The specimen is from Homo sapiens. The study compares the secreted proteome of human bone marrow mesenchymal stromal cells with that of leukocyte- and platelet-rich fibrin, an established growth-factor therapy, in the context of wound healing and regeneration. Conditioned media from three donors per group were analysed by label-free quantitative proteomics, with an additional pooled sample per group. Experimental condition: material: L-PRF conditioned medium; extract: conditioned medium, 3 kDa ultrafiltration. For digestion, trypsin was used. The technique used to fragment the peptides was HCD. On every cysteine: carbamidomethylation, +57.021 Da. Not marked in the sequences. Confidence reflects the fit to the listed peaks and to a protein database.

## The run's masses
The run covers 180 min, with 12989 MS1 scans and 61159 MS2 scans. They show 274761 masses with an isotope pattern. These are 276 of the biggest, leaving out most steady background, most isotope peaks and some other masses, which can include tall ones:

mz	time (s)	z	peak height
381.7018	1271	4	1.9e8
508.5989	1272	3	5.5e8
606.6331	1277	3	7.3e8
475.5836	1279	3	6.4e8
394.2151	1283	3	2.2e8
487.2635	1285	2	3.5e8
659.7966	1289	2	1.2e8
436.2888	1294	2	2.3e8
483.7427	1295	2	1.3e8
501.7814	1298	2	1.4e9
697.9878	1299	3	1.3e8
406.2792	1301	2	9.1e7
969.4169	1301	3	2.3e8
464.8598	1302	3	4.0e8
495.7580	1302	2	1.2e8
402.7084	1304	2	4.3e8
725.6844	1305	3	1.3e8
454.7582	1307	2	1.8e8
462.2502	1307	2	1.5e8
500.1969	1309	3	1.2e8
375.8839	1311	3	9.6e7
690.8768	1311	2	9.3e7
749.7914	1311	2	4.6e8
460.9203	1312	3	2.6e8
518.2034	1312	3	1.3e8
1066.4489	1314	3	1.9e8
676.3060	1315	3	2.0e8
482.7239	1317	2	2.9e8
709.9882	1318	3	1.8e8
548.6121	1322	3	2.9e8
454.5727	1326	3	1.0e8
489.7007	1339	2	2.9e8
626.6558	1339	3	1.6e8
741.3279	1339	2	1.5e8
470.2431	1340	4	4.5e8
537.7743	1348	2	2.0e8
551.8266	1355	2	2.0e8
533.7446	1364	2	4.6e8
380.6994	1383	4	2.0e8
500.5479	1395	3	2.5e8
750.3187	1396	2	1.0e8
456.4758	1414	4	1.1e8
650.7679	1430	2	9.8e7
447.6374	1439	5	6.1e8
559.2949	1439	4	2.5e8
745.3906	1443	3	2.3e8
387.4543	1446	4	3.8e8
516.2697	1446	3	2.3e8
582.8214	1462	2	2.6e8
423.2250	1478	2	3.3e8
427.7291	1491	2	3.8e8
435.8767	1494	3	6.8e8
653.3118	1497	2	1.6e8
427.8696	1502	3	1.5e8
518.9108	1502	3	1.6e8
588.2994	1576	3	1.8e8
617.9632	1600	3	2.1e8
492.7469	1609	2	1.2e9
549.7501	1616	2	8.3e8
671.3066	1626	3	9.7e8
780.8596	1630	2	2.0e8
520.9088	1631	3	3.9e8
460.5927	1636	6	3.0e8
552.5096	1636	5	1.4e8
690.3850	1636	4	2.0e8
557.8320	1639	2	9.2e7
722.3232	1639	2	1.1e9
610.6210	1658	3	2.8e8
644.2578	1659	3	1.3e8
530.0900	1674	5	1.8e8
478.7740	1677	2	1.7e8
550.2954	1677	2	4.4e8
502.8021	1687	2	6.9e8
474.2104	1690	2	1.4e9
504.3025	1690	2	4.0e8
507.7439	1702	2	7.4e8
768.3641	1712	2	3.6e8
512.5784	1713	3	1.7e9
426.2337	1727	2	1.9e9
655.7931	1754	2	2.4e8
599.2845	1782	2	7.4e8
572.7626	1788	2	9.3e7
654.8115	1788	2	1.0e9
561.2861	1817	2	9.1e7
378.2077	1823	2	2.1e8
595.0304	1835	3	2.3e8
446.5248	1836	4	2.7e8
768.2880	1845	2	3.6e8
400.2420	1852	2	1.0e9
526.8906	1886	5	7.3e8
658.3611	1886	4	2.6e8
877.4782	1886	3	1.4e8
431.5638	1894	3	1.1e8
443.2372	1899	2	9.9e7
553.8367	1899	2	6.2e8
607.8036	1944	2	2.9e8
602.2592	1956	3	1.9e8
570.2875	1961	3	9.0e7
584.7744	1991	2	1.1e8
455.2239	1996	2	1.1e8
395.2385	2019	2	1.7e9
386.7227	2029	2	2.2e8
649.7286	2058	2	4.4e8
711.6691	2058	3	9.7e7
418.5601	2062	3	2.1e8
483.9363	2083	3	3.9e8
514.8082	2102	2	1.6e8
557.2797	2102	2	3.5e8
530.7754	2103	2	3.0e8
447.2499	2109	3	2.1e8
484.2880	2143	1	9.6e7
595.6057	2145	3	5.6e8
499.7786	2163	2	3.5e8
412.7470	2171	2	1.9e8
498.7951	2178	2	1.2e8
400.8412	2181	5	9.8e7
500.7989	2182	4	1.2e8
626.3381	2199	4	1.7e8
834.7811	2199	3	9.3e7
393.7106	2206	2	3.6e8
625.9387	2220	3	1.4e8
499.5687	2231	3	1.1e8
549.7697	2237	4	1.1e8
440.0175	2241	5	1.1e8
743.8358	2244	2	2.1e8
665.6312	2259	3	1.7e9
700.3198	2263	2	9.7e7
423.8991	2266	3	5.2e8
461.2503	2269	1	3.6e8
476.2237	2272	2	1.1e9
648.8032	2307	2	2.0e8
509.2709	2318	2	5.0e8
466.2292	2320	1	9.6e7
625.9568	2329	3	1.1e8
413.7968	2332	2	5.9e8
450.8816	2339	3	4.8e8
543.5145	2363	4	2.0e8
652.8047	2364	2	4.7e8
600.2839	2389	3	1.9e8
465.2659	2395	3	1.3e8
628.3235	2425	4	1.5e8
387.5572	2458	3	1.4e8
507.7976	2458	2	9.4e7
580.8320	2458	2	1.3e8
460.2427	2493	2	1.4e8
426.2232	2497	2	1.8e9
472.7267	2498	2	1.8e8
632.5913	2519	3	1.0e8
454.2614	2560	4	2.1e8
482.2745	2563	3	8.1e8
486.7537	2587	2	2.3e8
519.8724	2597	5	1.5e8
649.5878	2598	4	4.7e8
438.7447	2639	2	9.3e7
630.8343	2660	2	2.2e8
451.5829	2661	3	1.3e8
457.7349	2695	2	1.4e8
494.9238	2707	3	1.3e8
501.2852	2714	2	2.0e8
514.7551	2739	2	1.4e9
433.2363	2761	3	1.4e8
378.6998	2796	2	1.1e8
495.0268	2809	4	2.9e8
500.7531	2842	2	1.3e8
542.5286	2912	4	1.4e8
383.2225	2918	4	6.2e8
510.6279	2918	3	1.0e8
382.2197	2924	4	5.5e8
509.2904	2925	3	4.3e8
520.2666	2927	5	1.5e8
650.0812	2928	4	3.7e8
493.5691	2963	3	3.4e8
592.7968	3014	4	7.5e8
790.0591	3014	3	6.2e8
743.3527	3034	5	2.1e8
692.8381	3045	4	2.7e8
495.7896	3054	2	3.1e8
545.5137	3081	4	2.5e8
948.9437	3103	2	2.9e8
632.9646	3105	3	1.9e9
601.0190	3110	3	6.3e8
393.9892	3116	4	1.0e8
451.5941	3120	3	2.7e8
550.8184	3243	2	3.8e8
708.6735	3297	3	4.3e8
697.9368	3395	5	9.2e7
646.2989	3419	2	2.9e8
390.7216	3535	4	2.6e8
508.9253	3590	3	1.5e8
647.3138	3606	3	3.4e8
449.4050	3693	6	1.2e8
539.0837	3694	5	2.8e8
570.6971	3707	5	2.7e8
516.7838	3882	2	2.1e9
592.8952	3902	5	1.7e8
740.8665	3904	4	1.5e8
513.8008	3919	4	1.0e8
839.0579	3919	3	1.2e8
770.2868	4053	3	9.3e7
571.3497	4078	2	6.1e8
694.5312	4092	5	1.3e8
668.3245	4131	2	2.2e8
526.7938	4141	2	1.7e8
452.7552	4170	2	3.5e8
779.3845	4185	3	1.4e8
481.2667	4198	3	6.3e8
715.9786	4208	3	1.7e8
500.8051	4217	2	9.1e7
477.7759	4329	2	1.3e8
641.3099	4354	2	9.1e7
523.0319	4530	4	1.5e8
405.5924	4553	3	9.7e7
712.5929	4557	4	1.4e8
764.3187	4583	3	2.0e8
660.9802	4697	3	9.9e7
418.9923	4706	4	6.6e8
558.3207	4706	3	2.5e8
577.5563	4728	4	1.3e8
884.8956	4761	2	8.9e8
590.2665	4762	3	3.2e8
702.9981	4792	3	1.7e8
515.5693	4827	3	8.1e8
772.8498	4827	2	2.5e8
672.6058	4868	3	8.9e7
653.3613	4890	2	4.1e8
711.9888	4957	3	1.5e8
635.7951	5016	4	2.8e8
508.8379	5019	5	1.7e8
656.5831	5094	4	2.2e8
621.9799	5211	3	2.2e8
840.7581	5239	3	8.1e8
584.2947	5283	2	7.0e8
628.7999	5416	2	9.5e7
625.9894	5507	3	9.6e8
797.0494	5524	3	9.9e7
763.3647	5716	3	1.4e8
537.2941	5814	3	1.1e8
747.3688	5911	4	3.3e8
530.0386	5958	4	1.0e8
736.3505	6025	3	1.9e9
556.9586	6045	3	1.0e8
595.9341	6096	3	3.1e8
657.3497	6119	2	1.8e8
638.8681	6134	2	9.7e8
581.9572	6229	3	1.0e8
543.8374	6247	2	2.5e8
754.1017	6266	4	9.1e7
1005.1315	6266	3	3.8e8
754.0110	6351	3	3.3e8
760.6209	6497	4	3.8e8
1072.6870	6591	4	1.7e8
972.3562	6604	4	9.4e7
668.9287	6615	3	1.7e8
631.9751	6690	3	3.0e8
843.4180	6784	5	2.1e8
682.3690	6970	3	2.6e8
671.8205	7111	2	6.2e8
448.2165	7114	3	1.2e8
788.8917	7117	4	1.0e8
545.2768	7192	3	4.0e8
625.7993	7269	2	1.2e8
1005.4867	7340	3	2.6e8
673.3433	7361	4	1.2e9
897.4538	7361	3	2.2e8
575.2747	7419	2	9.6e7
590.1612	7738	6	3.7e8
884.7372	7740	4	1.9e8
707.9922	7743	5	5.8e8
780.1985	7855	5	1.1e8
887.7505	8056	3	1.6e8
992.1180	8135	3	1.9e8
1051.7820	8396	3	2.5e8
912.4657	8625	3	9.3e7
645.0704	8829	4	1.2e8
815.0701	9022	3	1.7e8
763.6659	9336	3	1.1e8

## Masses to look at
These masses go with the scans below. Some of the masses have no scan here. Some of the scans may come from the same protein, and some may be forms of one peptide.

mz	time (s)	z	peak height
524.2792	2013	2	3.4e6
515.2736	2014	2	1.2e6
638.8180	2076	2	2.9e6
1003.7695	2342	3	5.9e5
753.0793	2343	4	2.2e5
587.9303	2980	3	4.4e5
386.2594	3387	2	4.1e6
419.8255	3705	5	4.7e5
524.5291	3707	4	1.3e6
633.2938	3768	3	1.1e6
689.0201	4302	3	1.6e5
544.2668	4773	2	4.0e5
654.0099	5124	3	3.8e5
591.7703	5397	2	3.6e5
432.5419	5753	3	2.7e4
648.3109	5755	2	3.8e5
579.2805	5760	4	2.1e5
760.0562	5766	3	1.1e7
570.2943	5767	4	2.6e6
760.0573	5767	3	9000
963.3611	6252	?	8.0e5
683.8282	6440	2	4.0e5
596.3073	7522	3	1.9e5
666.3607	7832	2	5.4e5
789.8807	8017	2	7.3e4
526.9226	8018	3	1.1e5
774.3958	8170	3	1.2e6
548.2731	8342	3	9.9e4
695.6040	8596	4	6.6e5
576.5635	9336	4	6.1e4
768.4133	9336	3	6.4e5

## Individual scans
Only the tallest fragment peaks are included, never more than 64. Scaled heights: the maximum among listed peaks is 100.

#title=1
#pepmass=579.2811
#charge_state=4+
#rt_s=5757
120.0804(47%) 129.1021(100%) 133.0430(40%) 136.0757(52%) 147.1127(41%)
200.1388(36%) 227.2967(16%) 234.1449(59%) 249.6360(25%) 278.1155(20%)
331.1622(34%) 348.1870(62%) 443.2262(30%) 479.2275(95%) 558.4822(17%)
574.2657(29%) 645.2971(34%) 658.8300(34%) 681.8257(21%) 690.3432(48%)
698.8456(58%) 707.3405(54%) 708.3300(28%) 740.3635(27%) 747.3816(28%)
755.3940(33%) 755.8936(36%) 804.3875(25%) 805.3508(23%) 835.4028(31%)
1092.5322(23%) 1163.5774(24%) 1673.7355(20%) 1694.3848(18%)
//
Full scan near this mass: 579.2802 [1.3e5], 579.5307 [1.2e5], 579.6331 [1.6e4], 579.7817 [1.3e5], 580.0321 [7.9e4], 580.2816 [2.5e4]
What each peak is:
* 147.1127 = y1
* 234.1449 = y2
* 348.1870 = y3
* 479.2275 = y4
* 707.3405 = y6
* 835.4028 = y7
* 698.8456 = y11++
* 755.3940 = y12++
* 200.1388 = b2
* 443.2262 = b4
* 574.2657 = b5
* 645.2971 = b6
* 658.8300 = b11++
* 740.3635 = b12++
* 804.3875 = b13++
* 129.1021 = y1-H2O
* 331.1622 = y3-NH3
* 690.3432 = y11-NH3++
* 133.0430 = immonium C(cam)
* 136.0757 = immonium Y
* 755.8936 = y12++ isotope
Likeliest peptide: AKQDMACLIREYQEVMNSK [very high]

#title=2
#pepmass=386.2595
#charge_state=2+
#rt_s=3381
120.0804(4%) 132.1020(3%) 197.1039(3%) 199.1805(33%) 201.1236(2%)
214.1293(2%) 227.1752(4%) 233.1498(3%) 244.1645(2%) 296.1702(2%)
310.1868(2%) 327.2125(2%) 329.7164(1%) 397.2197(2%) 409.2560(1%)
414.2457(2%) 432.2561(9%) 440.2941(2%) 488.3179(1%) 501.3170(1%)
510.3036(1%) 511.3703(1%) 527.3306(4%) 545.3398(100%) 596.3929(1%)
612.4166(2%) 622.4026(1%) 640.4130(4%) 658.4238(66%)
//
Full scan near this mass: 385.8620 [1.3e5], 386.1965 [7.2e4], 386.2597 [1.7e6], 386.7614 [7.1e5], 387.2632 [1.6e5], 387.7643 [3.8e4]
What each peak is:
* 132.1020 = y1
* 233.1498 = y2
* 488.3179 = y4
* 545.3398 = y5
* 658.4238 = y6
* 329.7164 = y6++
* 227.1752 = b2
* 440.2941 = b4
* 640.4130 = b6
* 527.3306 = y5-H2O
* 622.4026 = b6-H2O
* 199.1805 = a2
* 612.4166 = a6
* 201.1236 = int. VT
* 214.1293 = int. GR
* 327.2125 = int. LGR
* 414.2457 = int. GRVT
Likeliest peptide: LLGRVTI [very high]

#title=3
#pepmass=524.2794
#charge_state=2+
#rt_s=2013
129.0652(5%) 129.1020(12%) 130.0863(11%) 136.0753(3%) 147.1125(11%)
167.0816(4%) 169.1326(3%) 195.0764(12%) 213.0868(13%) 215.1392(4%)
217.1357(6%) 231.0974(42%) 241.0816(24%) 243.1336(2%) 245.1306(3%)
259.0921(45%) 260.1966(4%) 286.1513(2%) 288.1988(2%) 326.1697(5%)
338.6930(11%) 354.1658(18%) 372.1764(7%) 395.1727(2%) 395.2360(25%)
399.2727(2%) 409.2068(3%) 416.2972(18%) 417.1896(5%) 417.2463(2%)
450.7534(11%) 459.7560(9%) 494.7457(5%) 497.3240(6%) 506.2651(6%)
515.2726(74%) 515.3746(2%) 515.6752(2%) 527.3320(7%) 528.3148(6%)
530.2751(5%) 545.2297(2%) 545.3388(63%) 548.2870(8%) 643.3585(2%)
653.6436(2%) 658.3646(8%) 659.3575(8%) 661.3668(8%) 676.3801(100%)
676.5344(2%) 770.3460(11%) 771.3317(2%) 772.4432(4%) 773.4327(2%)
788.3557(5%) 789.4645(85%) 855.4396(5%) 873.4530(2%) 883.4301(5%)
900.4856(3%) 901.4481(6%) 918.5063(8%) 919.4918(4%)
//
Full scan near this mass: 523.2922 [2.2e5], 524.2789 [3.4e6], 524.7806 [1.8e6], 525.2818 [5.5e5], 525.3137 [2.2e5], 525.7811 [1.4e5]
What each peak is:
* 147.1125 = y1
* 260.1966 = y2
* 416.2972 = y3
* 545.3388 = y4
* 676.3801 = y5
* 338.6930 = y5++
* 789.4645 = y6
* 395.2360 = y6++
* 918.5063 = y7
* 459.7560 = y7++
* 259.0921 = b2
* 372.1764 = b3
* 788.3557 = b6
* 901.4481 = b7
* 129.1020 = y1-H2O
* 130.0863 = y1-NH3
* 399.2727 = y3-NH3
* 527.3320 = y4-H2O
* 528.3148 = y4-NH3
* 658.3646 = y5-H2O
* 659.3575 = y5-NH3
* 772.4432 = y6-NH3
* 450.7534 = y7-H2O++
* 241.0816 = b2-H2O
* 354.1658 = b3-H2O
* 770.3460 = b6-H2O
* 771.3317 = b6-NH3
* 883.4301 = b7-H2O
* 231.0974 = a2
* 873.4530 = a7
* 515.2726 = precursor-H2O++
* 215.1392 = int. EL-CO
* 217.1357 = int. LM-CO
* 243.1336 = int. EL
* 245.1306 = int. LM
* 286.1513 = int. ER
* 417.1896 = int. MER
* 530.2751 = int. LMER
Likeliest peptide: EELMERLK [very high]

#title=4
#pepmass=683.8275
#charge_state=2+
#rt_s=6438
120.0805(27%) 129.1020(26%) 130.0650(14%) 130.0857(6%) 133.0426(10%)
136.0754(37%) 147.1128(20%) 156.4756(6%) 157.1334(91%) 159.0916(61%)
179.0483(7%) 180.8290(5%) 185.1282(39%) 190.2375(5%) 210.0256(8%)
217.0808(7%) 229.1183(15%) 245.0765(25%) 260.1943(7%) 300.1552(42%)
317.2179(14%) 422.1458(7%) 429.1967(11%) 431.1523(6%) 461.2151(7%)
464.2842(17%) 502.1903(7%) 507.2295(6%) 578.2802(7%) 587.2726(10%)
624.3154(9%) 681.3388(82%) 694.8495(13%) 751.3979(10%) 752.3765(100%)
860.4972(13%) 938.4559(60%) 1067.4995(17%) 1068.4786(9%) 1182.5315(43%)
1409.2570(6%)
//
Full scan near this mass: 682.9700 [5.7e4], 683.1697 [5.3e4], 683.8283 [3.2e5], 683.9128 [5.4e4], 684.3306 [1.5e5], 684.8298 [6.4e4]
What each peak is:
* 147.1128 = y1
* 260.1943 = y2
* 317.2179 = y3
* 464.2842 = y4
* 624.3154 = y5
* 681.3388 = y6
* 752.3765 = y7
* 938.4559 = y8
* 1067.4995 = y9
* 1182.5315 = y10
* 185.1282 = b2
* 300.1552 = b3
* 429.1967 = b4
* 129.1020 = y1-H2O
* 130.0857 = y1-NH3
* 461.2151 = y8-NH3++
* 157.1334 = a2
* 217.0808 = int. DE-CO
* 229.1183 = int. LD
* 245.0765 = int. DE
* 422.1458 = int. GCFG
* 431.1523 = int. DEW
* 502.1903 = int. DEWA
* 120.0805 = immonium F
* 133.0426 = immonium C(cam)
* 159.0916 = immonium W
Likeliest peptide: ALDEWAGCFGIK [very high]

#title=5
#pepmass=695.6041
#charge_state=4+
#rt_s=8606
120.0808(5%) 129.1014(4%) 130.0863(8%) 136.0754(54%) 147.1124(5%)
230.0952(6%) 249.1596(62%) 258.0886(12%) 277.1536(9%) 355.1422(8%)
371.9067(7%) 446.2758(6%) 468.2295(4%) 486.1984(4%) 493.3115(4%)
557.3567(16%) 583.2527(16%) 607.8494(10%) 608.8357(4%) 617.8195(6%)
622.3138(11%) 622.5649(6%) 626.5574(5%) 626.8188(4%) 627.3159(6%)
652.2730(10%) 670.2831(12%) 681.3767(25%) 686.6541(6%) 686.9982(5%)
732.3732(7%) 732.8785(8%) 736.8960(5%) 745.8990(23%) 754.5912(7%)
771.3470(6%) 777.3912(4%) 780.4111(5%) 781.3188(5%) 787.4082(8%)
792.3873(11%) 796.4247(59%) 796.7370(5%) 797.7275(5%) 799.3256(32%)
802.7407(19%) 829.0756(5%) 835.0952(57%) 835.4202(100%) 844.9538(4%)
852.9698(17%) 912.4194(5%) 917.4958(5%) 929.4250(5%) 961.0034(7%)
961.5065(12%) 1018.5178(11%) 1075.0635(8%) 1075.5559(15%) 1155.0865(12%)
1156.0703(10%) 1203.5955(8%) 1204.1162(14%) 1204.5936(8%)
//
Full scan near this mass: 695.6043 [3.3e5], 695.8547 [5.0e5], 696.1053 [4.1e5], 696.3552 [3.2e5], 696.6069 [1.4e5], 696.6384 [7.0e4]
What each peak is:
* 147.1124 = y1
* 446.2758 = y3
* 607.8494 = y9++
* 681.3767 = y10++
* 745.8990 = y11++
* 796.4247 = y12++
* 852.9698 = y13++
* 917.4958 = y14++
* 961.0034 = y15++
* 1018.5178 = y16++
* 1075.0635 = y17++
* 1155.0865 = y18++
* 1203.5955 = y19++
* 802.7407 = y19+++
* 835.0952 = y20+++
* 277.1536 = b2
* 129.1014 = y1-H2O
* 130.0863 = y1-NH3
* 736.8960 = y11-H2O++
* 787.4082 = y12-H2O++
* 249.1596 = a2
* 230.0952 = int. PC-CO
* 258.0886 = int. PC
* 355.1422 = int. PPC
* 468.2295 = int. IPPC
* 486.1984 = int. PCLD
* 583.2527 = int. PPCLD
* 670.2831 = int. PPCLDS
* 120.0808 = immonium F
* 136.0754 = immonium Y
* 961.5065 = y15++ isotope
* 1075.5559 = y17++ isotope
Likeliest peptide: YIPPCLDSELTEFPLRMRDWLK [very high]

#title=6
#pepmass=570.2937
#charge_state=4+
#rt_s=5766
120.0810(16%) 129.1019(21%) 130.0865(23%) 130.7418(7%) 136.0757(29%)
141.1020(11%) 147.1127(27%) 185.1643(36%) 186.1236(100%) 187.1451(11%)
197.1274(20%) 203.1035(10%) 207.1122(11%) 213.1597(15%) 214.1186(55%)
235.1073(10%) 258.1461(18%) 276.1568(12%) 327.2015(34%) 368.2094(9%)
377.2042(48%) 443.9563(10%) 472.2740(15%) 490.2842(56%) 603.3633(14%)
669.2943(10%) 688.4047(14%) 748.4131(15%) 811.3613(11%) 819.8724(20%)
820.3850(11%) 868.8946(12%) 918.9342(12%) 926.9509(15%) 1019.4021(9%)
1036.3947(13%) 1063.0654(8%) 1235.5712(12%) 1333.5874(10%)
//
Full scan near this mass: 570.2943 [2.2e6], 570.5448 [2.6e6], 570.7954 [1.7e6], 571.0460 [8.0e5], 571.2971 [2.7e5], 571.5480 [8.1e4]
What each peak is:
* 147.1127 = y1
* 276.1568 = y2
* 377.2042 = y3
* 490.2842 = y4
* 603.3633 = y5
* 819.8724 = y13++
* 926.9509 = y15++
* 214.1186 = b2
* 327.2015 = b3
* 129.1019 = y1-H2O
* 130.0865 = y1-NH3
* 258.1461 = y2-H2O
* 472.2740 = y4-H2O
* 811.3613 = y13-NH3++
* 186.1236 = a2
* 185.1643 = int. VL-CO
* 213.1597 = int. VL
* 136.0757 = immonium Y
Likeliest peptide: NVLVTLYERDEDNNLLTEK [very high]

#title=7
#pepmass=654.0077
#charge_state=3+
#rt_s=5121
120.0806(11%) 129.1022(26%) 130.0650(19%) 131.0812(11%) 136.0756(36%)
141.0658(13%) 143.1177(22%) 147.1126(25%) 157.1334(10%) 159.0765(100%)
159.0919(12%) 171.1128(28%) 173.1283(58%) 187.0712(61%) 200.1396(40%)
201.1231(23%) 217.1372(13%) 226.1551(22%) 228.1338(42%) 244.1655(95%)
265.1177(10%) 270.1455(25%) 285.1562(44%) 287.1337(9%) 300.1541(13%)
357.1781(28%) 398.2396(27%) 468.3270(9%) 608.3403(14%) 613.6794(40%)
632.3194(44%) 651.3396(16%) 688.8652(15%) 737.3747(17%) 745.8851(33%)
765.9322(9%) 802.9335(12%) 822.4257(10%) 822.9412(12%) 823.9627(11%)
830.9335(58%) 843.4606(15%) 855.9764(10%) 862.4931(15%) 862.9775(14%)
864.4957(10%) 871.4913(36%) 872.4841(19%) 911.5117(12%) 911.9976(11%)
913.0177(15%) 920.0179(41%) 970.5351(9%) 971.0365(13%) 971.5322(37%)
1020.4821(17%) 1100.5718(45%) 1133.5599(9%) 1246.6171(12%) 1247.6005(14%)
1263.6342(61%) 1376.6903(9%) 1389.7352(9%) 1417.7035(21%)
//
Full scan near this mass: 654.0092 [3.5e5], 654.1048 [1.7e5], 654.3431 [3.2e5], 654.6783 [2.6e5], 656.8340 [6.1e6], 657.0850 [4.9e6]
What each peak is:
* 147.1126 = y1
* 244.1655 = y2
* 843.4606 = y7
* 971.5322 = y8
* 1100.5718 = y9
* 1263.6342 = y10
* 632.3194 = y10++
* 688.8652 = y11++
* 745.8851 = y12++
* 830.9335 = y14++
* 187.0712 = b2
* 300.1541 = b3
* 357.1781 = b4
* 129.1022 = y1-H2O
* 226.1551 = y2-H2O
* 1246.6171 = y10-NH3
* 737.3747 = y12-NH3++
* 822.4257 = y14-NH3++
* 159.0765 = a2
* 143.1177 = int. LG-CO
* 171.1128 = int. LG
* 200.1396 = int. LN-CO
* 228.1338 = int. LN
* 285.1562 = int. GLN
* 398.2396 = int. LGLN
* 136.0756 = immonium Y
Likeliest peptide: DALGLNIYEQNDRLTPK [very high]

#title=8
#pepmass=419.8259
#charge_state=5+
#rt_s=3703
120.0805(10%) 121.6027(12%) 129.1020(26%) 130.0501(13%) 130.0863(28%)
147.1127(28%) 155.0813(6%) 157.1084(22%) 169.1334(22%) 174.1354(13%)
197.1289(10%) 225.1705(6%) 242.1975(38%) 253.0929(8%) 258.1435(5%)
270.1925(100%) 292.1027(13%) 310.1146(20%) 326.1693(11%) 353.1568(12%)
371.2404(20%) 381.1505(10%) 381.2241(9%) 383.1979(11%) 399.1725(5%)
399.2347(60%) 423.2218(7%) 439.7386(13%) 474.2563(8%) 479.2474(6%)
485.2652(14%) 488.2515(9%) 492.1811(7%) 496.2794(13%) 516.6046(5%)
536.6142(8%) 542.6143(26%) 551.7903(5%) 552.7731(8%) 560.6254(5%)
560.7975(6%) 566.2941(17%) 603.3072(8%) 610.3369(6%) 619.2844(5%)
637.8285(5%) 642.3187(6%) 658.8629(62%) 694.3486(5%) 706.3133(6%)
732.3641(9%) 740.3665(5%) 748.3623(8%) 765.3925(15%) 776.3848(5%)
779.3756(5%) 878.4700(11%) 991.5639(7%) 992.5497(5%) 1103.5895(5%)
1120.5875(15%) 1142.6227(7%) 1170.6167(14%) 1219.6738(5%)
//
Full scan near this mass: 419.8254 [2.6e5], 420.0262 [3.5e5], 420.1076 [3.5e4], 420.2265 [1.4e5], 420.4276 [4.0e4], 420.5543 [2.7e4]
What each peak is:
* 147.1127 = y1
* 423.2218 = y3
* 694.3486 = y5
* 765.3925 = y6
* 383.1979 = y6++
* 878.4700 = y7
* 439.7386 = y7++
* 991.5639 = y8
* 496.2794 = y8++
* 1120.5875 = y9
* 560.7975 = y9++
* 1219.6738 = y10
* 610.3369 = y10++
* 658.8629 = y11++
* 485.2652 = y12+++
* 542.6143 = y14+++
* 566.2941 = y15+++
* 270.1925 = b2
* 399.2347 = b3
* 642.3187 = b6
* 779.3756 = b7
* 488.2515 = b9++
* 552.7731 = b10++
* 129.1020 = y1-H2O
* 130.0863 = y1-NH3
* 258.1435 = y2-H2O
* 748.3623 = y6-NH3
* 1103.5895 = y9-NH3
* 551.7903 = y9-H2O++
* 776.3848 = y13-NH3++
* 381.2241 = b3-H2O
* 479.2474 = b9-H2O++
* 242.1975 = a2
* 371.2404 = a3
* 169.1334 = int. PV-CO
* 197.1289 = int. PV
* 253.0929 = int. DH
* 310.1146 = int. GDH
* 326.1693 = int. PVE
* 381.1505 = int. AGDH
* 120.0805 = immonium F
Likeliest peptide: RLEAGDHPVELLARDFEK [very high]

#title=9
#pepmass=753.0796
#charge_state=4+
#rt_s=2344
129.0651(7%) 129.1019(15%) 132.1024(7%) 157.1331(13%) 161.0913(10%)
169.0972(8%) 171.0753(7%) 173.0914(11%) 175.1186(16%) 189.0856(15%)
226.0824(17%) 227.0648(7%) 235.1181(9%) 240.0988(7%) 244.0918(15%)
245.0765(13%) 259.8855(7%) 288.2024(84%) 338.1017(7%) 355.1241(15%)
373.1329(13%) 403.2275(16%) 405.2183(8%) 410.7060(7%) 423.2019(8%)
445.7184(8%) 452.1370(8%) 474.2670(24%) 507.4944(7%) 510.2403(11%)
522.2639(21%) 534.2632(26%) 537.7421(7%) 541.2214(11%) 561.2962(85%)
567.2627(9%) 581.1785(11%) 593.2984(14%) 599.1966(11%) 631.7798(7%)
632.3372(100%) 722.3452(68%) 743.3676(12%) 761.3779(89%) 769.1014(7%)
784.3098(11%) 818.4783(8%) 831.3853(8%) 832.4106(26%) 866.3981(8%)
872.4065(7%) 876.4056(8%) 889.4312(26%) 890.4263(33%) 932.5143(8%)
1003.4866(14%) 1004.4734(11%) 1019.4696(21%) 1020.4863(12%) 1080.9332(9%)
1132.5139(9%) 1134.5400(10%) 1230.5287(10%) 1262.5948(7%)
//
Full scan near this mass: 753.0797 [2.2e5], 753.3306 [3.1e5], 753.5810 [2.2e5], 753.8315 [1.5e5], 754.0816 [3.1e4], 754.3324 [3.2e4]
What each peak is:
* 175.1186 = y1
* 288.2024 = y2
* 403.2275 = y3
* 474.2670 = y4
* 561.2962 = y5
* 632.3372 = y6
* 761.3779 = y7
* 832.4106 = y8
* 889.4312 = y9
* 1003.4866 = y10
* 1132.5139 = y11
* 189.0856 = b2
* 423.2019 = b4
* 522.2639 = b5
* 593.2984 = b6
* 722.3452 = b7
* 890.4263 = b9
* 445.7184 = b9++
* 1019.4696 = b10
* 510.2403 = b10++
* 567.2627 = b11++
* 631.7798 = b12++
* 743.3676 = y7-H2O
* 872.4065 = y9-NH3
* 1230.5287 = y12-NH3
* 171.0753 = b2-H2O
* 1080.9332 = b20-NH3++
* 161.0913 = a2
* 129.0651 = int. GA
* 169.0972 = int. PA
* 226.0824 = int. EN-H2O
* 227.0648 = int. DE-H2O
* 235.1181 = int. PH
* 244.0918 = int. EN
* 245.0765 = int. DE
* 355.1241 = int. ENE-H2O
* 373.1329 = int. ENE
* 534.2632 = int. PHVAE
* 541.2214 = int. PAENE
Likeliest peptide: STPHVAEPAENEQDEQDENGAEASADLR [very high]

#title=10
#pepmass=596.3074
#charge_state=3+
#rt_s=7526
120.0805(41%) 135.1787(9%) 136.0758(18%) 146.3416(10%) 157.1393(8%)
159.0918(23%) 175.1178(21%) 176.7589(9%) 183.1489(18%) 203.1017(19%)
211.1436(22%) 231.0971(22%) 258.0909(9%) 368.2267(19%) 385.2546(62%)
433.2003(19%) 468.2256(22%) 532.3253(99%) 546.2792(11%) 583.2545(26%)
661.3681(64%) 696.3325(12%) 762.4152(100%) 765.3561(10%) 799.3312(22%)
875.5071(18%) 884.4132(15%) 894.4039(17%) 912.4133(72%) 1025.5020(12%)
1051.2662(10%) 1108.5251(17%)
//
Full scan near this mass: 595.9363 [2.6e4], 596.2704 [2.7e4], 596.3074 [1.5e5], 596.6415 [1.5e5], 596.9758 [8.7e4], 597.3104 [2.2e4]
What each peak is:
* 175.1178 = y1
* 385.2546 = y3
* 532.3253 = y4
* 661.3681 = y5
* 762.4152 = y6
* 875.5071 = y7
* 211.1436 = b2
* 468.2256 = b4
* 696.3325 = b6
* 912.4133 = b8
* 1025.5020 = b9
* 368.2267 = y3-NH3
* 765.3561 = b7-H2O
* 894.4039 = b8-H2O
* 1108.5251 = b10-H2O
* 183.1489 = a2
* 884.4132 = a8
* 203.1017 = int. TE-CO
* 231.0971 = int. TE
* 258.0909 = int. PC
* 583.2545 = int. PPCLD
* 120.0805 = immonium F
Likeliest peptide: IPPCLDSELTEFPLR [very high]

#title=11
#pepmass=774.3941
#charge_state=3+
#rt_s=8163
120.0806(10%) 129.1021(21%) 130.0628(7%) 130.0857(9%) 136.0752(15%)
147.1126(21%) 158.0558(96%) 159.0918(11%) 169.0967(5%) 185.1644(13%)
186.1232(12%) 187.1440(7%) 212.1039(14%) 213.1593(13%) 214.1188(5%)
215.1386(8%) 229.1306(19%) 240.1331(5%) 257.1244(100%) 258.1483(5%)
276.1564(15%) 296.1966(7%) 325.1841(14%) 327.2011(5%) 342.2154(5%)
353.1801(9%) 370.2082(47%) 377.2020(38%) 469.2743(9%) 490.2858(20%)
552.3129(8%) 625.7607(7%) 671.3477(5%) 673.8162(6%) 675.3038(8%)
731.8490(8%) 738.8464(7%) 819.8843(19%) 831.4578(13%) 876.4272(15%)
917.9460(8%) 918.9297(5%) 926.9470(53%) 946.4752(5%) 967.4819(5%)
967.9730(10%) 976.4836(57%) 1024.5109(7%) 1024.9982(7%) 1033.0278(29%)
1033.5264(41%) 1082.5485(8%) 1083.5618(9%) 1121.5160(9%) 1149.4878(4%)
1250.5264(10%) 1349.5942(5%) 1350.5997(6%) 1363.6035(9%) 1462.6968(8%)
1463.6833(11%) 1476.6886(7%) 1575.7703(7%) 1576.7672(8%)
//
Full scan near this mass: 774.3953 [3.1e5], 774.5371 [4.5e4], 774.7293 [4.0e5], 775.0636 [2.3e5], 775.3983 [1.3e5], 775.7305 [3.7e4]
Against scan 6, this peptide measures about 43.01 Da heavier. The peaks in common include that scan's y1, y2, y3, y4, y13++ and y15++. Shifted by that mass: scan 6's b3 to 370.2082.
What each peak is:
* 147.1126 = y1
* 276.1564 = y2
* 377.2020 = y3
* 490.2858 = y4
* 831.4578 = y7
* 946.4752 = y8
* 819.8843 = y13++
* 876.4272 = y14++
* 926.9470 = y15++
* 976.4836 = y16++
* 1033.0278 = y17++
* 1082.5485 = y18++
* 158.0558 = b1
* 257.1244 = b2
* 370.2082 = b3
* 469.2743 = b4
* 129.1021 = y1-H2O
* 130.0857 = y1-NH3
* 258.1483 = y2-H2O
* 917.9460 = y15-H2O++
* 967.4819 = y16-H2O++
* 967.9730 = y16-NH3++
* 1024.5109 = y17-NH3++
* 353.1801 = b3-NH3
* 552.3129 = b5-H2O
* 130.0628 = a1
* 229.1306 = a2
* 342.2154 = a3
* 185.1644 = int. VL-CO
* 187.1440 = int. TL-CO
* 213.1593 = int. VL
* 215.1386 = int. TL
* 136.0752 = immonium Y
* 1033.5264 = y17++ isotope
Likeliest peptide: (carb)-NVLVTLYERDEDNNLLTEK [high]

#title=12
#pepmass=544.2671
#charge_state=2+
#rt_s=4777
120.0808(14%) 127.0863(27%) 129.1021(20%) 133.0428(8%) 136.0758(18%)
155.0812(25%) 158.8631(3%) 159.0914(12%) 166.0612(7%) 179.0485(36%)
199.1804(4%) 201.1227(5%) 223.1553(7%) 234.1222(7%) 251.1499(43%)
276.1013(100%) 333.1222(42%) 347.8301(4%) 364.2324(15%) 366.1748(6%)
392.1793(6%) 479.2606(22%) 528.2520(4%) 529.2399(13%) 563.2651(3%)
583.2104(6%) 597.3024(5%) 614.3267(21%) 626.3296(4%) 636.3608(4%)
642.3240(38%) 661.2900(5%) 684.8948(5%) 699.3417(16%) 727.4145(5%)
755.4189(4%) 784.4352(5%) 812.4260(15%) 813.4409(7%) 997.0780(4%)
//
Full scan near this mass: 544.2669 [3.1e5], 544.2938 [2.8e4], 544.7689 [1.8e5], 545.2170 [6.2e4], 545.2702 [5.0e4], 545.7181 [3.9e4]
What each peak is:
* 179.0485 = y1
* 276.1013 = y2
* 333.1222 = y3
* 251.1499 = b2
* 364.2324 = b3
* 479.2606 = b4
* 642.3240 = b5
* 812.4260 = b7
* 223.1553 = a2
* 614.3267 = a5
* 784.4352 = a7
* 127.0863 = int. GP-CO
* 155.0812 = int. GP
* 366.1748 = int. HLD
* 392.1793 = int. LDY
* 529.2399 = int. HLDY
* 133.0428 = immonium C(cam)
* 136.0758 = immonium Y
Likeliest peptide: LHLDYIGPC [very high]

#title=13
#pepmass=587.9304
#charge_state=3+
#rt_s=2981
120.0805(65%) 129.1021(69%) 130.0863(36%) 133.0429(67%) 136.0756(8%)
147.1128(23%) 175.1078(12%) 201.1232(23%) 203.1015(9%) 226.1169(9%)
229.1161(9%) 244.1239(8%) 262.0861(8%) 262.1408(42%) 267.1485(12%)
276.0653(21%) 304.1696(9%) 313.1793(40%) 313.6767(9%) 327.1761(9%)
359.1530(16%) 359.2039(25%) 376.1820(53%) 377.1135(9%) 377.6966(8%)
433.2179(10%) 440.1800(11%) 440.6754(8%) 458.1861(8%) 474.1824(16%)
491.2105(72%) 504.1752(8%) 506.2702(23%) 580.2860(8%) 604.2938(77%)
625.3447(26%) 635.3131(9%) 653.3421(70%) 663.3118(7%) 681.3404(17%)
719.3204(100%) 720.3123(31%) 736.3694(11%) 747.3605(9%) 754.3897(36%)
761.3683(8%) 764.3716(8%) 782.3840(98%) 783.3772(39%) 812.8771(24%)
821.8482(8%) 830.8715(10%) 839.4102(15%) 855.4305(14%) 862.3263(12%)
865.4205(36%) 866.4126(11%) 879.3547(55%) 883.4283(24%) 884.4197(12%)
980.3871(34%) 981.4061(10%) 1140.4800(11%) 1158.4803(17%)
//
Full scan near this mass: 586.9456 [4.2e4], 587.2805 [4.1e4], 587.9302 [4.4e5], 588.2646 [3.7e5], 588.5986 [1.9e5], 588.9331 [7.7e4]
What each peak is:
* 147.1128 = y1
* 262.1408 = y2
* 376.1820 = y3
* 491.2105 = y4
* 604.2938 = y5
* 719.3204 = y6
* 879.3547 = y7
* 440.1800 = y7++
* 980.3871 = y8
* 830.8715 = y13++
* 203.1015 = b2
* 359.2039 = b3
* 506.2702 = b4
* 653.3421 = b5
* 327.1761 = b5++
* 782.3840 = b6
* 883.4283 = b7
* 1158.4803 = b9
* 129.1021 = y1-H2O
* 130.0863 = y1-NH3
* 359.1530 = y3-NH3
* 474.1824 = y4-NH3
* 862.3263 = y7-NH3
* 821.8482 = y13-H2O++
* 764.3716 = b6-H2O
* 865.4205 = b7-H2O
* 866.4126 = b7-NH3
* 433.2179 = b7-H2O++
* 1140.4800 = b9-H2O
* 175.1078 = a2
* 625.3447 = a5
* 754.3897 = a6
* 855.4305 = a7
* 201.1232 = int. DL-CO
* 229.1161 = int. DL
* 262.0861 = int. TC
* 276.0653 = int. CD
* 377.1135 = int. TCD
* 458.1861 = int. DLDN
* 504.1752 = int. CDLD
* 580.2860 = int. RFFE
* 120.0805 = immonium F
* 133.0429 = immonium C(cam)
Likeliest peptide: TTRFFETCDLDNDK [very high]

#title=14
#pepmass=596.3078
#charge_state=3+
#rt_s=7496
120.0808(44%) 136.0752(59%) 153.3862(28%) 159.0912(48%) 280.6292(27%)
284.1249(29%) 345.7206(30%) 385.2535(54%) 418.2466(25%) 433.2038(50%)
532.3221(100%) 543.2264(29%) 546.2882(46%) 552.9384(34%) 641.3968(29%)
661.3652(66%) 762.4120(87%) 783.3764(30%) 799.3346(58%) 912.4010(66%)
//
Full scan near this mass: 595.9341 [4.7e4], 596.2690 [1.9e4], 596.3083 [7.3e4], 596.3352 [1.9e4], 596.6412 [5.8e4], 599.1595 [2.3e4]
The same precursor as scan 10. Recurring here: scan 10's b8, y3, y4, y5 and y6.
What each peak is:
* 385.2535 = y3
* 532.3221 = y4
* 661.3652 = y5
* 762.4120 = y6
* 546.2882 = y9++
* 912.4010 = b8
* 120.0808 = immonium F
Likeliest peptide: IPPCLDSELTEFPLR [very high]

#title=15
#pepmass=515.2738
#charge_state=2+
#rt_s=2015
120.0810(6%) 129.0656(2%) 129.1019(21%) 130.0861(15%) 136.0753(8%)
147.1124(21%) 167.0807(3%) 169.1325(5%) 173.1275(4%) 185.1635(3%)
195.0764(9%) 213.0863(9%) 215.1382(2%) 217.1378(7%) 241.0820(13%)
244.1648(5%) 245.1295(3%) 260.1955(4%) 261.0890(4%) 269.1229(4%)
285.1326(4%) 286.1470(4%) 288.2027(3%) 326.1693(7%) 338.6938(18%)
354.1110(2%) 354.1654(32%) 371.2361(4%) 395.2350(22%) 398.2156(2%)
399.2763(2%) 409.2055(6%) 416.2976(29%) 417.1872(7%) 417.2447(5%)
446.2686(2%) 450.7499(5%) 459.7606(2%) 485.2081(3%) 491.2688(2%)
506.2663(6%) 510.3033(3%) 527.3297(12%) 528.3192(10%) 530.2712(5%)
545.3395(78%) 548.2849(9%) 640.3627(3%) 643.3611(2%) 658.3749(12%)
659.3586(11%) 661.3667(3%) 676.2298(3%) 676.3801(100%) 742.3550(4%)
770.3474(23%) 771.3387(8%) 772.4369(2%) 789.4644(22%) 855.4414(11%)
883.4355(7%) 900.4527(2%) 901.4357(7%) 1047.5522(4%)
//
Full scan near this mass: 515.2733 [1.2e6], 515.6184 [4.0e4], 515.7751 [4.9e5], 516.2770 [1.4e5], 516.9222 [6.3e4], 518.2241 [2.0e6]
Compared with scan 3, the neutral mass is about 18.01 Da lighter. The peaks in common include scan 3's y2, y3, y4, y5, y5++, y6, y6++ and y7++. Moved by the same mass: that scan's b2 to 241.0820, b3 to 354.1654, b6 to 770.3474, b7 to 883.4355.
What each peak is:
* 147.1124 = y1
* 260.1955 = y2
* 416.2976 = y3
* 545.3395 = y4
* 676.3801 = y5
* 338.6938 = y5++
* 789.4644 = y6
* 395.2350 = y6++
* 459.7606 = y7++
* 241.0820 = b2
* 354.1654 = b3
* 485.2081 = b4
* 770.3474 = b6
* 883.4355 = b7
* 129.1019 = y1-H2O
* 130.0861 = y1-NH3
* 527.3297 = y4-H2O
* 658.3749 = y5-H2O
* 659.3586 = y5-NH3
* 772.4369 = y6-NH3
* 450.7499 = y7-H2O++
* 213.0863 = a2
* 326.1693 = a3
* 742.3550 = a6
* 855.4414 = a7
* 506.2663 = precursor-H2O++
* 217.1378 = int. LM-CO
* 245.1295 = int. LM
* 261.0890 = int. ME
* 530.2712 = int. LMER
Likeliest peptide: (pyro)-EELMERLK [high]

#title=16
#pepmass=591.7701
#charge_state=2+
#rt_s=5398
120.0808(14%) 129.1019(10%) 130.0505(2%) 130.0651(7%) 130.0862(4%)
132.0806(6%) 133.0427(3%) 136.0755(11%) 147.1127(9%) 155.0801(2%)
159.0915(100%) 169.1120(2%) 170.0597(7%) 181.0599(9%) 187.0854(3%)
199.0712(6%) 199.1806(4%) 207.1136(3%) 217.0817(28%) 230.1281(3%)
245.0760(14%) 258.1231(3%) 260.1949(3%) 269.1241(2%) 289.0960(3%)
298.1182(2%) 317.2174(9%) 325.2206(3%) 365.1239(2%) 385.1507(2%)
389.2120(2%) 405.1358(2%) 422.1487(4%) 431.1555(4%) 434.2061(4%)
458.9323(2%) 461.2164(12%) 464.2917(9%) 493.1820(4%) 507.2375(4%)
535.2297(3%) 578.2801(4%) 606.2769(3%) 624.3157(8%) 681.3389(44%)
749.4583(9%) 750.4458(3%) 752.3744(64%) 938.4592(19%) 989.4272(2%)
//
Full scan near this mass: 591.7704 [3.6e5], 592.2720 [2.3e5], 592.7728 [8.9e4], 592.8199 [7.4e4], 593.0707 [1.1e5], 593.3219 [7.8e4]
Against scan 4, the neutral mass is about 184.11 Da lighter. Recurring here: that scan's y1, y2, y3, y5, y6, y7 and y8. Moved by the same mass: scan 4's b4 to 245.0760 (b2 here).
What each peak is:
* 147.1127 = y1
* 260.1949 = y2
* 317.2174 = y3
* 624.3157 = y5
* 681.3389 = y6
* 752.3744 = y7
* 938.4592 = y8
* 245.0760 = b2
* 431.1555 = b3
* 129.1019 = y1-H2O
* 130.0862 = y1-NH3
* 461.2164 = y8-NH3++
* 217.0817 = a2
* 230.1281 = int. WA-CO
* 258.1231 = int. WA
* 289.0960 = int. AGC
* 422.1487 = int. GCFG
* 120.0808 = immonium F
* 133.0427 = immonium C(cam)
* 159.0915 = immonium W
Likeliest peptide: DEWAGCFGIK [high]

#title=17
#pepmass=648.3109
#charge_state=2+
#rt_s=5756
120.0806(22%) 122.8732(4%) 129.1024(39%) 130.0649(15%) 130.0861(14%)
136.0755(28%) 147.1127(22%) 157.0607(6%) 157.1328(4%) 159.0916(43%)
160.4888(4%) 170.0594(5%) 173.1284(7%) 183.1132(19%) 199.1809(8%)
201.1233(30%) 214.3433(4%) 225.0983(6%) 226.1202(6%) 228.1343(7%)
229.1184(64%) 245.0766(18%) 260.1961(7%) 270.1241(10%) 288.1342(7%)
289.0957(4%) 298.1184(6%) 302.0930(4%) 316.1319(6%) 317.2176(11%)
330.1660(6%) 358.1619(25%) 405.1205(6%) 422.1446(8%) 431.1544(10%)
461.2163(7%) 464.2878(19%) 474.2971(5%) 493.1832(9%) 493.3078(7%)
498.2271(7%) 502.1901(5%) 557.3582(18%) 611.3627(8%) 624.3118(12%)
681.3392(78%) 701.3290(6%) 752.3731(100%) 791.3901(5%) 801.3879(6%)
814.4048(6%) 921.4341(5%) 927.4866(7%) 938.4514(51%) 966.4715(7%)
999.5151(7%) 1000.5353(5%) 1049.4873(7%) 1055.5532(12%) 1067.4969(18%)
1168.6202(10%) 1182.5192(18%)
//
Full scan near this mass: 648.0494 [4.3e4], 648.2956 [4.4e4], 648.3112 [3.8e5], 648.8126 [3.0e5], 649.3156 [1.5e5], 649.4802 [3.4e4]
Relative to scan 4, the neutral mass is about 71.03 Da lighter. The peaks in common include that scan's y3, y4, y5, y6, y7, y8, y9 and y10. Shifted by that mass: that scan's b3 to 229.1184 (b2 here), b4 to 358.1619 (b3 here).
What each peak is:
* 147.1127 = y1
* 260.1961 = y2
* 317.2176 = y3
* 464.2878 = y4
* 624.3118 = y5
* 681.3392 = y6
* 752.3731 = y7
* 938.4514 = y8
* 1067.4969 = y9
* 1182.5192 = y10
* 229.1184 = b2
* 358.1619 = b3
* 129.1024 = y1-H2O
* 130.0861 = y1-NH3
* 921.4341 = y8-NH3
* 461.2163 = y8-NH3++
* 1049.4873 = y9-H2O
* 201.1233 = a2
* 330.1660 = a3
* 245.0766 = int. DE
* 289.0957 = int. AGC
* 431.1544 = int. DEW
* 502.1901 = int. DEWA
* 120.0806 = immonium F
* 159.0916 = immonium W
Likeliest peptide: LDEWAGCFGIK [very high]

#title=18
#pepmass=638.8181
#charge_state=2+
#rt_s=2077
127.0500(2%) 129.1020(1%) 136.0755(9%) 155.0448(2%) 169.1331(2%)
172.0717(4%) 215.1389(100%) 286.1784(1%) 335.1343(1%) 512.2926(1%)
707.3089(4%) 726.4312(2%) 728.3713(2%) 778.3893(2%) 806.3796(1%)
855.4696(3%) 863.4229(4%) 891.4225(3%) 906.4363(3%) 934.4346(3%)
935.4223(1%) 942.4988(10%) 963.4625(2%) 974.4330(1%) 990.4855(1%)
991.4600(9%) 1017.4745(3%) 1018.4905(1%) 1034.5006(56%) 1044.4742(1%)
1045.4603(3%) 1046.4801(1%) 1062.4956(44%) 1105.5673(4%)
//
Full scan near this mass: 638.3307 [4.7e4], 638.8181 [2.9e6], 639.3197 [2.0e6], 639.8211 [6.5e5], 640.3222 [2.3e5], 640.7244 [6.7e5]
What each peak is:
* 215.1389 = y2
* 286.1784 = y3
* 726.4312 = y8
* 855.4696 = y9
* 942.4988 = y10
* 1105.5673 = y11
* 172.0717 = b2
* 335.1343 = b3
* 707.3089 = b6
* 806.3796 = b7
* 934.4346 = b9
* 991.4600 = b10
* 1062.4956 = b11
* 155.0448 = b2-NH3
* 974.4330 = b10-NH3
* 1044.4742 = b11-H2O
* 1045.4603 = b11-NH3
* 778.3893 = a7
* 963.4625 = a10
* 1034.5006 = a11
* 136.0755 = immonium Y
Likeliest peptide: GNYSERVGAGAPV [very high]

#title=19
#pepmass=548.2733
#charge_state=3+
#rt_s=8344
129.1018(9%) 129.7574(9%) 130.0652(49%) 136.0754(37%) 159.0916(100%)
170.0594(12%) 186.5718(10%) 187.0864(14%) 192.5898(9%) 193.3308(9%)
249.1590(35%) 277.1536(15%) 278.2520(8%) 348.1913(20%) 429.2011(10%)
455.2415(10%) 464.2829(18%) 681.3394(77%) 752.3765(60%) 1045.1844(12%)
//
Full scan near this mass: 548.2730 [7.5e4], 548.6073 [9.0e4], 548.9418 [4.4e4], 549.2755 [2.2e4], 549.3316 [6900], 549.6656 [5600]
Compared with scan 4, the neutral mass is about 276.16 Da heavier. The peaks in common include scan 4's y4, y6 and y7.
What each peak is:
* 464.2829 = y4
* 681.3394 = y6
* 752.3765 = y7
* 277.1536 = b2
* 348.1913 = b3
* 129.1018 = y1-H2O
* 249.1590 = a2
* 136.0754 = immonium Y
* 159.0916 = immonium W
Likeliest peptide: YIALDEWAGCFGIK [high]

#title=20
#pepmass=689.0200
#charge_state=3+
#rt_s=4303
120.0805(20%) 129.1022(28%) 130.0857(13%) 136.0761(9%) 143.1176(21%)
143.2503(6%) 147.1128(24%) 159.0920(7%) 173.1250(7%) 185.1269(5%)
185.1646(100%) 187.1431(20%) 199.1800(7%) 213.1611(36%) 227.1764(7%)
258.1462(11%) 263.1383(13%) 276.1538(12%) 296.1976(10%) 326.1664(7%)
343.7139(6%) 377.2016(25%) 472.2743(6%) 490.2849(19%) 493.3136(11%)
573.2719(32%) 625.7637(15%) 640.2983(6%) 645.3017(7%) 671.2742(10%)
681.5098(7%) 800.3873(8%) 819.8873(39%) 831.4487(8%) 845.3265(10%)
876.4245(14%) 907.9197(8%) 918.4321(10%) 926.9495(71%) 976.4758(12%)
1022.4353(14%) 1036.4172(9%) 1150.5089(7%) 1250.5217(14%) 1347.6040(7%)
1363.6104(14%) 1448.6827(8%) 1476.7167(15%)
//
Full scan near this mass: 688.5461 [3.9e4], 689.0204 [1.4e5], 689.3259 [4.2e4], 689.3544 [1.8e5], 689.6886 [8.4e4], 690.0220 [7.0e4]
Relative to scan 6, this peptide measures about 213.11 Da lighter. The peaks in common include scan 6's y1, y2, y3, y4, y13++ and y15++.
What each peak is:
* 147.1128 = y1
* 276.1538 = y2
* 377.2016 = y3
* 490.2849 = y4
* 831.4487 = y7
* 819.8873 = y13++
* 876.4245 = y14++
* 926.9495 = y15++
* 976.4758 = y16++
* 213.1611 = b2
* 129.1022 = y1-H2O
* 130.0857 = y1-NH3
* 258.1462 = y2-H2O
* 472.2743 = y4-H2O
* 918.4321 = y15-NH3++
* 296.1976 = b3-H2O
* 185.1646 = a2
* 199.1800 = int. LL-CO
* 227.1764 = int. LL
* 136.0761 = immonium Y
Likeliest peptide: LVTLYERDEDNNLLTEK [very high]

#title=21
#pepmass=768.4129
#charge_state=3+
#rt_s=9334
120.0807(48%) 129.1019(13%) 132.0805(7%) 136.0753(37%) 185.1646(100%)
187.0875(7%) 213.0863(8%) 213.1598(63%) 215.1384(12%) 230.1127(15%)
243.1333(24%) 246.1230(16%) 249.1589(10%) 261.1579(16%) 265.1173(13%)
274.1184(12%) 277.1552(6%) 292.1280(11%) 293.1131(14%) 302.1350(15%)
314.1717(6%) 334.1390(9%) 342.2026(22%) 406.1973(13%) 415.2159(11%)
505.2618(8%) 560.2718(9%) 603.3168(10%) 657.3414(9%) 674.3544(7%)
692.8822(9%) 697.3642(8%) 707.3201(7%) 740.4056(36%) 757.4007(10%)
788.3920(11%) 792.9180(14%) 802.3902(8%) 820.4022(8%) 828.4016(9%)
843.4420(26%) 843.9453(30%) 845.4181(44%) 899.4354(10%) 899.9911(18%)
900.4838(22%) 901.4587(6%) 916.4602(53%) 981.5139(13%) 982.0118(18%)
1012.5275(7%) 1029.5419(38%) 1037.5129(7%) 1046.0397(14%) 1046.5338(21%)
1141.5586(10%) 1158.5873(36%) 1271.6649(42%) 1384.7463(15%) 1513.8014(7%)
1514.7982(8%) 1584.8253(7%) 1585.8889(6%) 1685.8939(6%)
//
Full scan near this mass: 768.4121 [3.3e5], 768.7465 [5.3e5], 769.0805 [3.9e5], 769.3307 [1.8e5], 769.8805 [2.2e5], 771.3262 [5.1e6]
What each peak is:
* 261.1579 = y2
* 603.3168 = y5
* 674.3544 = y6
* 788.3920 = y7
* 845.4181 = y8
* 916.4602 = y9
* 1029.5419 = y10
* 1158.5873 = y11
* 1271.6649 = y12
* 1384.7463 = y13
* 692.8822 = y13++
* 1513.8014 = y14
* 757.4007 = y14++
* 1584.8253 = y15
* 792.9180 = y15++
* 1685.8939 = y16
* 843.4420 = y16++
* 899.9911 = y17++
* 981.5139 = y18++
* 1046.0397 = y19++
* 213.1598 = b2
* 342.2026 = b3
* 505.2618 = b4
* 129.1019 = y1-H2O
* 657.3414 = y6-NH3
* 828.4016 = y8-NH3
* 899.4354 = y9-NH3
* 1012.5275 = y10-NH3
* 1141.5586 = y11-NH3
* 1037.5129 = y19-NH3++
* 901.4587 = b8-H2O
* 185.1646 = a2
* 215.1384 = int. LT
* 243.1333 = int. LE
* 249.1589 = int. YL-CO
* 265.1173 = int. EY-CO
* 277.1552 = int. YL
* 293.1131 = int. EY
* 302.1350 = int. TAE
* 314.1717 = int. AEI
* 406.1973 = int. LEY
* 415.2159 = int. LTAE
* 136.0753 = immonium Y
* 843.9453 = y16++ isotope
* 982.0118 = y18++ isotope
* 1046.5338 = y19++ isotope
* 1514.7982 = y14 isotope
Likeliest peptide: VLEYLTAEILELAGNAARDNK [very high]

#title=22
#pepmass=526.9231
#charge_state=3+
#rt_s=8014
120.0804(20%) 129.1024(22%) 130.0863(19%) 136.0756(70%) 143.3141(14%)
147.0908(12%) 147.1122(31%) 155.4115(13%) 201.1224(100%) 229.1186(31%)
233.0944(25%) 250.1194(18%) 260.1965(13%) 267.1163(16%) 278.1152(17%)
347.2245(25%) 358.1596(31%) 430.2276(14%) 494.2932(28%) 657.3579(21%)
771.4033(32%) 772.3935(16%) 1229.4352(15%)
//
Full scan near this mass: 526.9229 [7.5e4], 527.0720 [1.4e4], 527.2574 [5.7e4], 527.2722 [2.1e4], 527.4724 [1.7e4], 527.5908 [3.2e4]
What each peak is:
* 147.1122 = y1
* 260.1965 = y2
* 347.2245 = y3
* 494.2932 = y4
* 657.3579 = y5
* 771.4033 = y6
* 229.1186 = b2
* 358.1596 = b3
* 129.1024 = y1-H2O
* 130.0863 = y1-NH3
* 201.1224 = a2
* 120.0804 = immonium F
* 136.0756 = immonium Y
Likeliest peptide: DLEMYGVNYFSIK [very high]

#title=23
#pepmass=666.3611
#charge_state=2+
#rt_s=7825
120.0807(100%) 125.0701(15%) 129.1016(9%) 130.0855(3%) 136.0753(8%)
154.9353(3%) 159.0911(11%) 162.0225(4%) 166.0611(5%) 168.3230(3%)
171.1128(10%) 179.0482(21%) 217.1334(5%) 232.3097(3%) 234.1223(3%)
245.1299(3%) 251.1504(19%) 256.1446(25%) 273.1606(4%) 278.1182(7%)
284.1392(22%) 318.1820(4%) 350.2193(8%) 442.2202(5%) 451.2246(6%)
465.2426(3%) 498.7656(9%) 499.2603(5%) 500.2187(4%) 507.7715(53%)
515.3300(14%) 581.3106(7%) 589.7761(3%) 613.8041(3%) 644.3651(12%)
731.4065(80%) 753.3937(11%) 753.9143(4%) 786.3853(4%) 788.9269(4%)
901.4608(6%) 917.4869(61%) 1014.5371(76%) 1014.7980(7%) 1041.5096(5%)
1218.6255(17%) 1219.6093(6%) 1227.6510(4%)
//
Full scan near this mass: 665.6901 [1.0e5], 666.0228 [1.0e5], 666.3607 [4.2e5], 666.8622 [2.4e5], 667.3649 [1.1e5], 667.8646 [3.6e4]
What each peak is:
* 515.3300 = y4
* 644.3651 = y5
* 731.4065 = y6
* 917.4869 = y7
* 1014.5371 = y8
* 507.7715 = y8++
* 581.3106 = y9++
* 1218.6255 = y10
* 171.1128 = b2
* 318.1820 = b3
* 498.7656 = y8-H2O++
* 499.2603 = y8-NH3++
* 217.1334 = int. FP-CO
* 245.1299 = int. FP
* 256.1446 = int. PW-CO
* 284.1392 = int. PW
* 120.0807 = immonium F
* 159.0911 = immonium W
Likeliest peptide: IGFPWSEIRNI [very high]

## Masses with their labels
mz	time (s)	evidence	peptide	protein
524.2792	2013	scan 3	EELMERLK	MSN (or a close relative)
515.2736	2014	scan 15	(pyro)-EELMERLK	MSN (or a close relative)
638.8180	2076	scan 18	GNYSERVGAGAPV	H2AC4 (or a close relative)
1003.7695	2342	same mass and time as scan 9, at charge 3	STPHVAEPAENEQDEQDENGAEASADLR	MSN
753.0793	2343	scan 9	STPHVAEPAENEQDEQDENGAEASADLR	MSN
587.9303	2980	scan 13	TTRFFETCDLDNDK	SPARC
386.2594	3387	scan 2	LLGRVTI	H2AC4 (or a close relative)
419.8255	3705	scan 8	RLEAGDHPVELLARDFEK	SPARC
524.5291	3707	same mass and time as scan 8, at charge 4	RLEAGDHPVELLARDFEK	SPARC
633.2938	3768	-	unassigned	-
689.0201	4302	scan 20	LVTLYERDEDNNLLTEK	SPARC
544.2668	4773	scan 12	LHLDYIGPC	SPARC
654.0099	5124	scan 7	DALGLNIYEQNDRLTPK	MSN
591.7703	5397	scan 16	DEWAGCFGIK	SPARC
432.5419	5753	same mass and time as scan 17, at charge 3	LDEWAGCFGIK	SPARC
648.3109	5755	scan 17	LDEWAGCFGIK	SPARC
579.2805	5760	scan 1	AKQDMACLIREYQEVMNSK	KRT83 (or a close relative), a contaminant
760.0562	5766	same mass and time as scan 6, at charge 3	NVLVTLYERDEDNNLLTEK	SPARC
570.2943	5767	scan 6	NVLVTLYERDEDNNLLTEK	SPARC
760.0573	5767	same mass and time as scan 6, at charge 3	NVLVTLYERDEDNNLLTEK	SPARC
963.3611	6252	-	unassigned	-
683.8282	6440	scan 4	ALDEWAGCFGIK	SPARC
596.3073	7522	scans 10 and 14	IPPCLDSELTEFPLR	SPARC
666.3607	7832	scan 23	IGFPWSEIRNI	MSN (or a close relative)
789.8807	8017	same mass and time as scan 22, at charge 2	DLEMYGVNYFSIK	MSN
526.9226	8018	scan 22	DLEMYGVNYFSIK	MSN
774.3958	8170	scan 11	(carb)-NVLVTLYERDEDNNLLTEK	SPARC
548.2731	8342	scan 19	YIALDEWAGCFGIK	SPARC
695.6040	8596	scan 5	YIPPCLDSELTEFPLRMRDWLK	SPARC
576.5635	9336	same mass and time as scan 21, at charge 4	VLEYLTAEILELAGNAARDNK	H2AC4 (or a close relative)
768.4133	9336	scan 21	VLEYLTAEILELAGNAARDNK	H2AC4 (or a close relative)

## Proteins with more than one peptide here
- Scans 2, 18 and 21: 3 peptides of Histone H2A type 1-B/E (H2AC4, P04908). These scans cover residues 38-50, 55-75 and 97-103 of its 130 residues. Each could also come from a close relative.
- Scans 3, 7, 9, 15, 22 and 23: 5 peptides of Moesin (MSN, P26038). These scans cover residues 197-209, 221-248, 345-352 and 468-495 of its 577 residues. 2 of the peptides could also come from a close relative.
- Scans 4, 5, 6, 8, 10, 11, 12, 13, 14, 16, 17, 19 and 20: 11 peptides of SPARC (SPARC, P09486). These scans cover residues 141-149, 151-191, 205-222 and 266-293 of its 303 residues.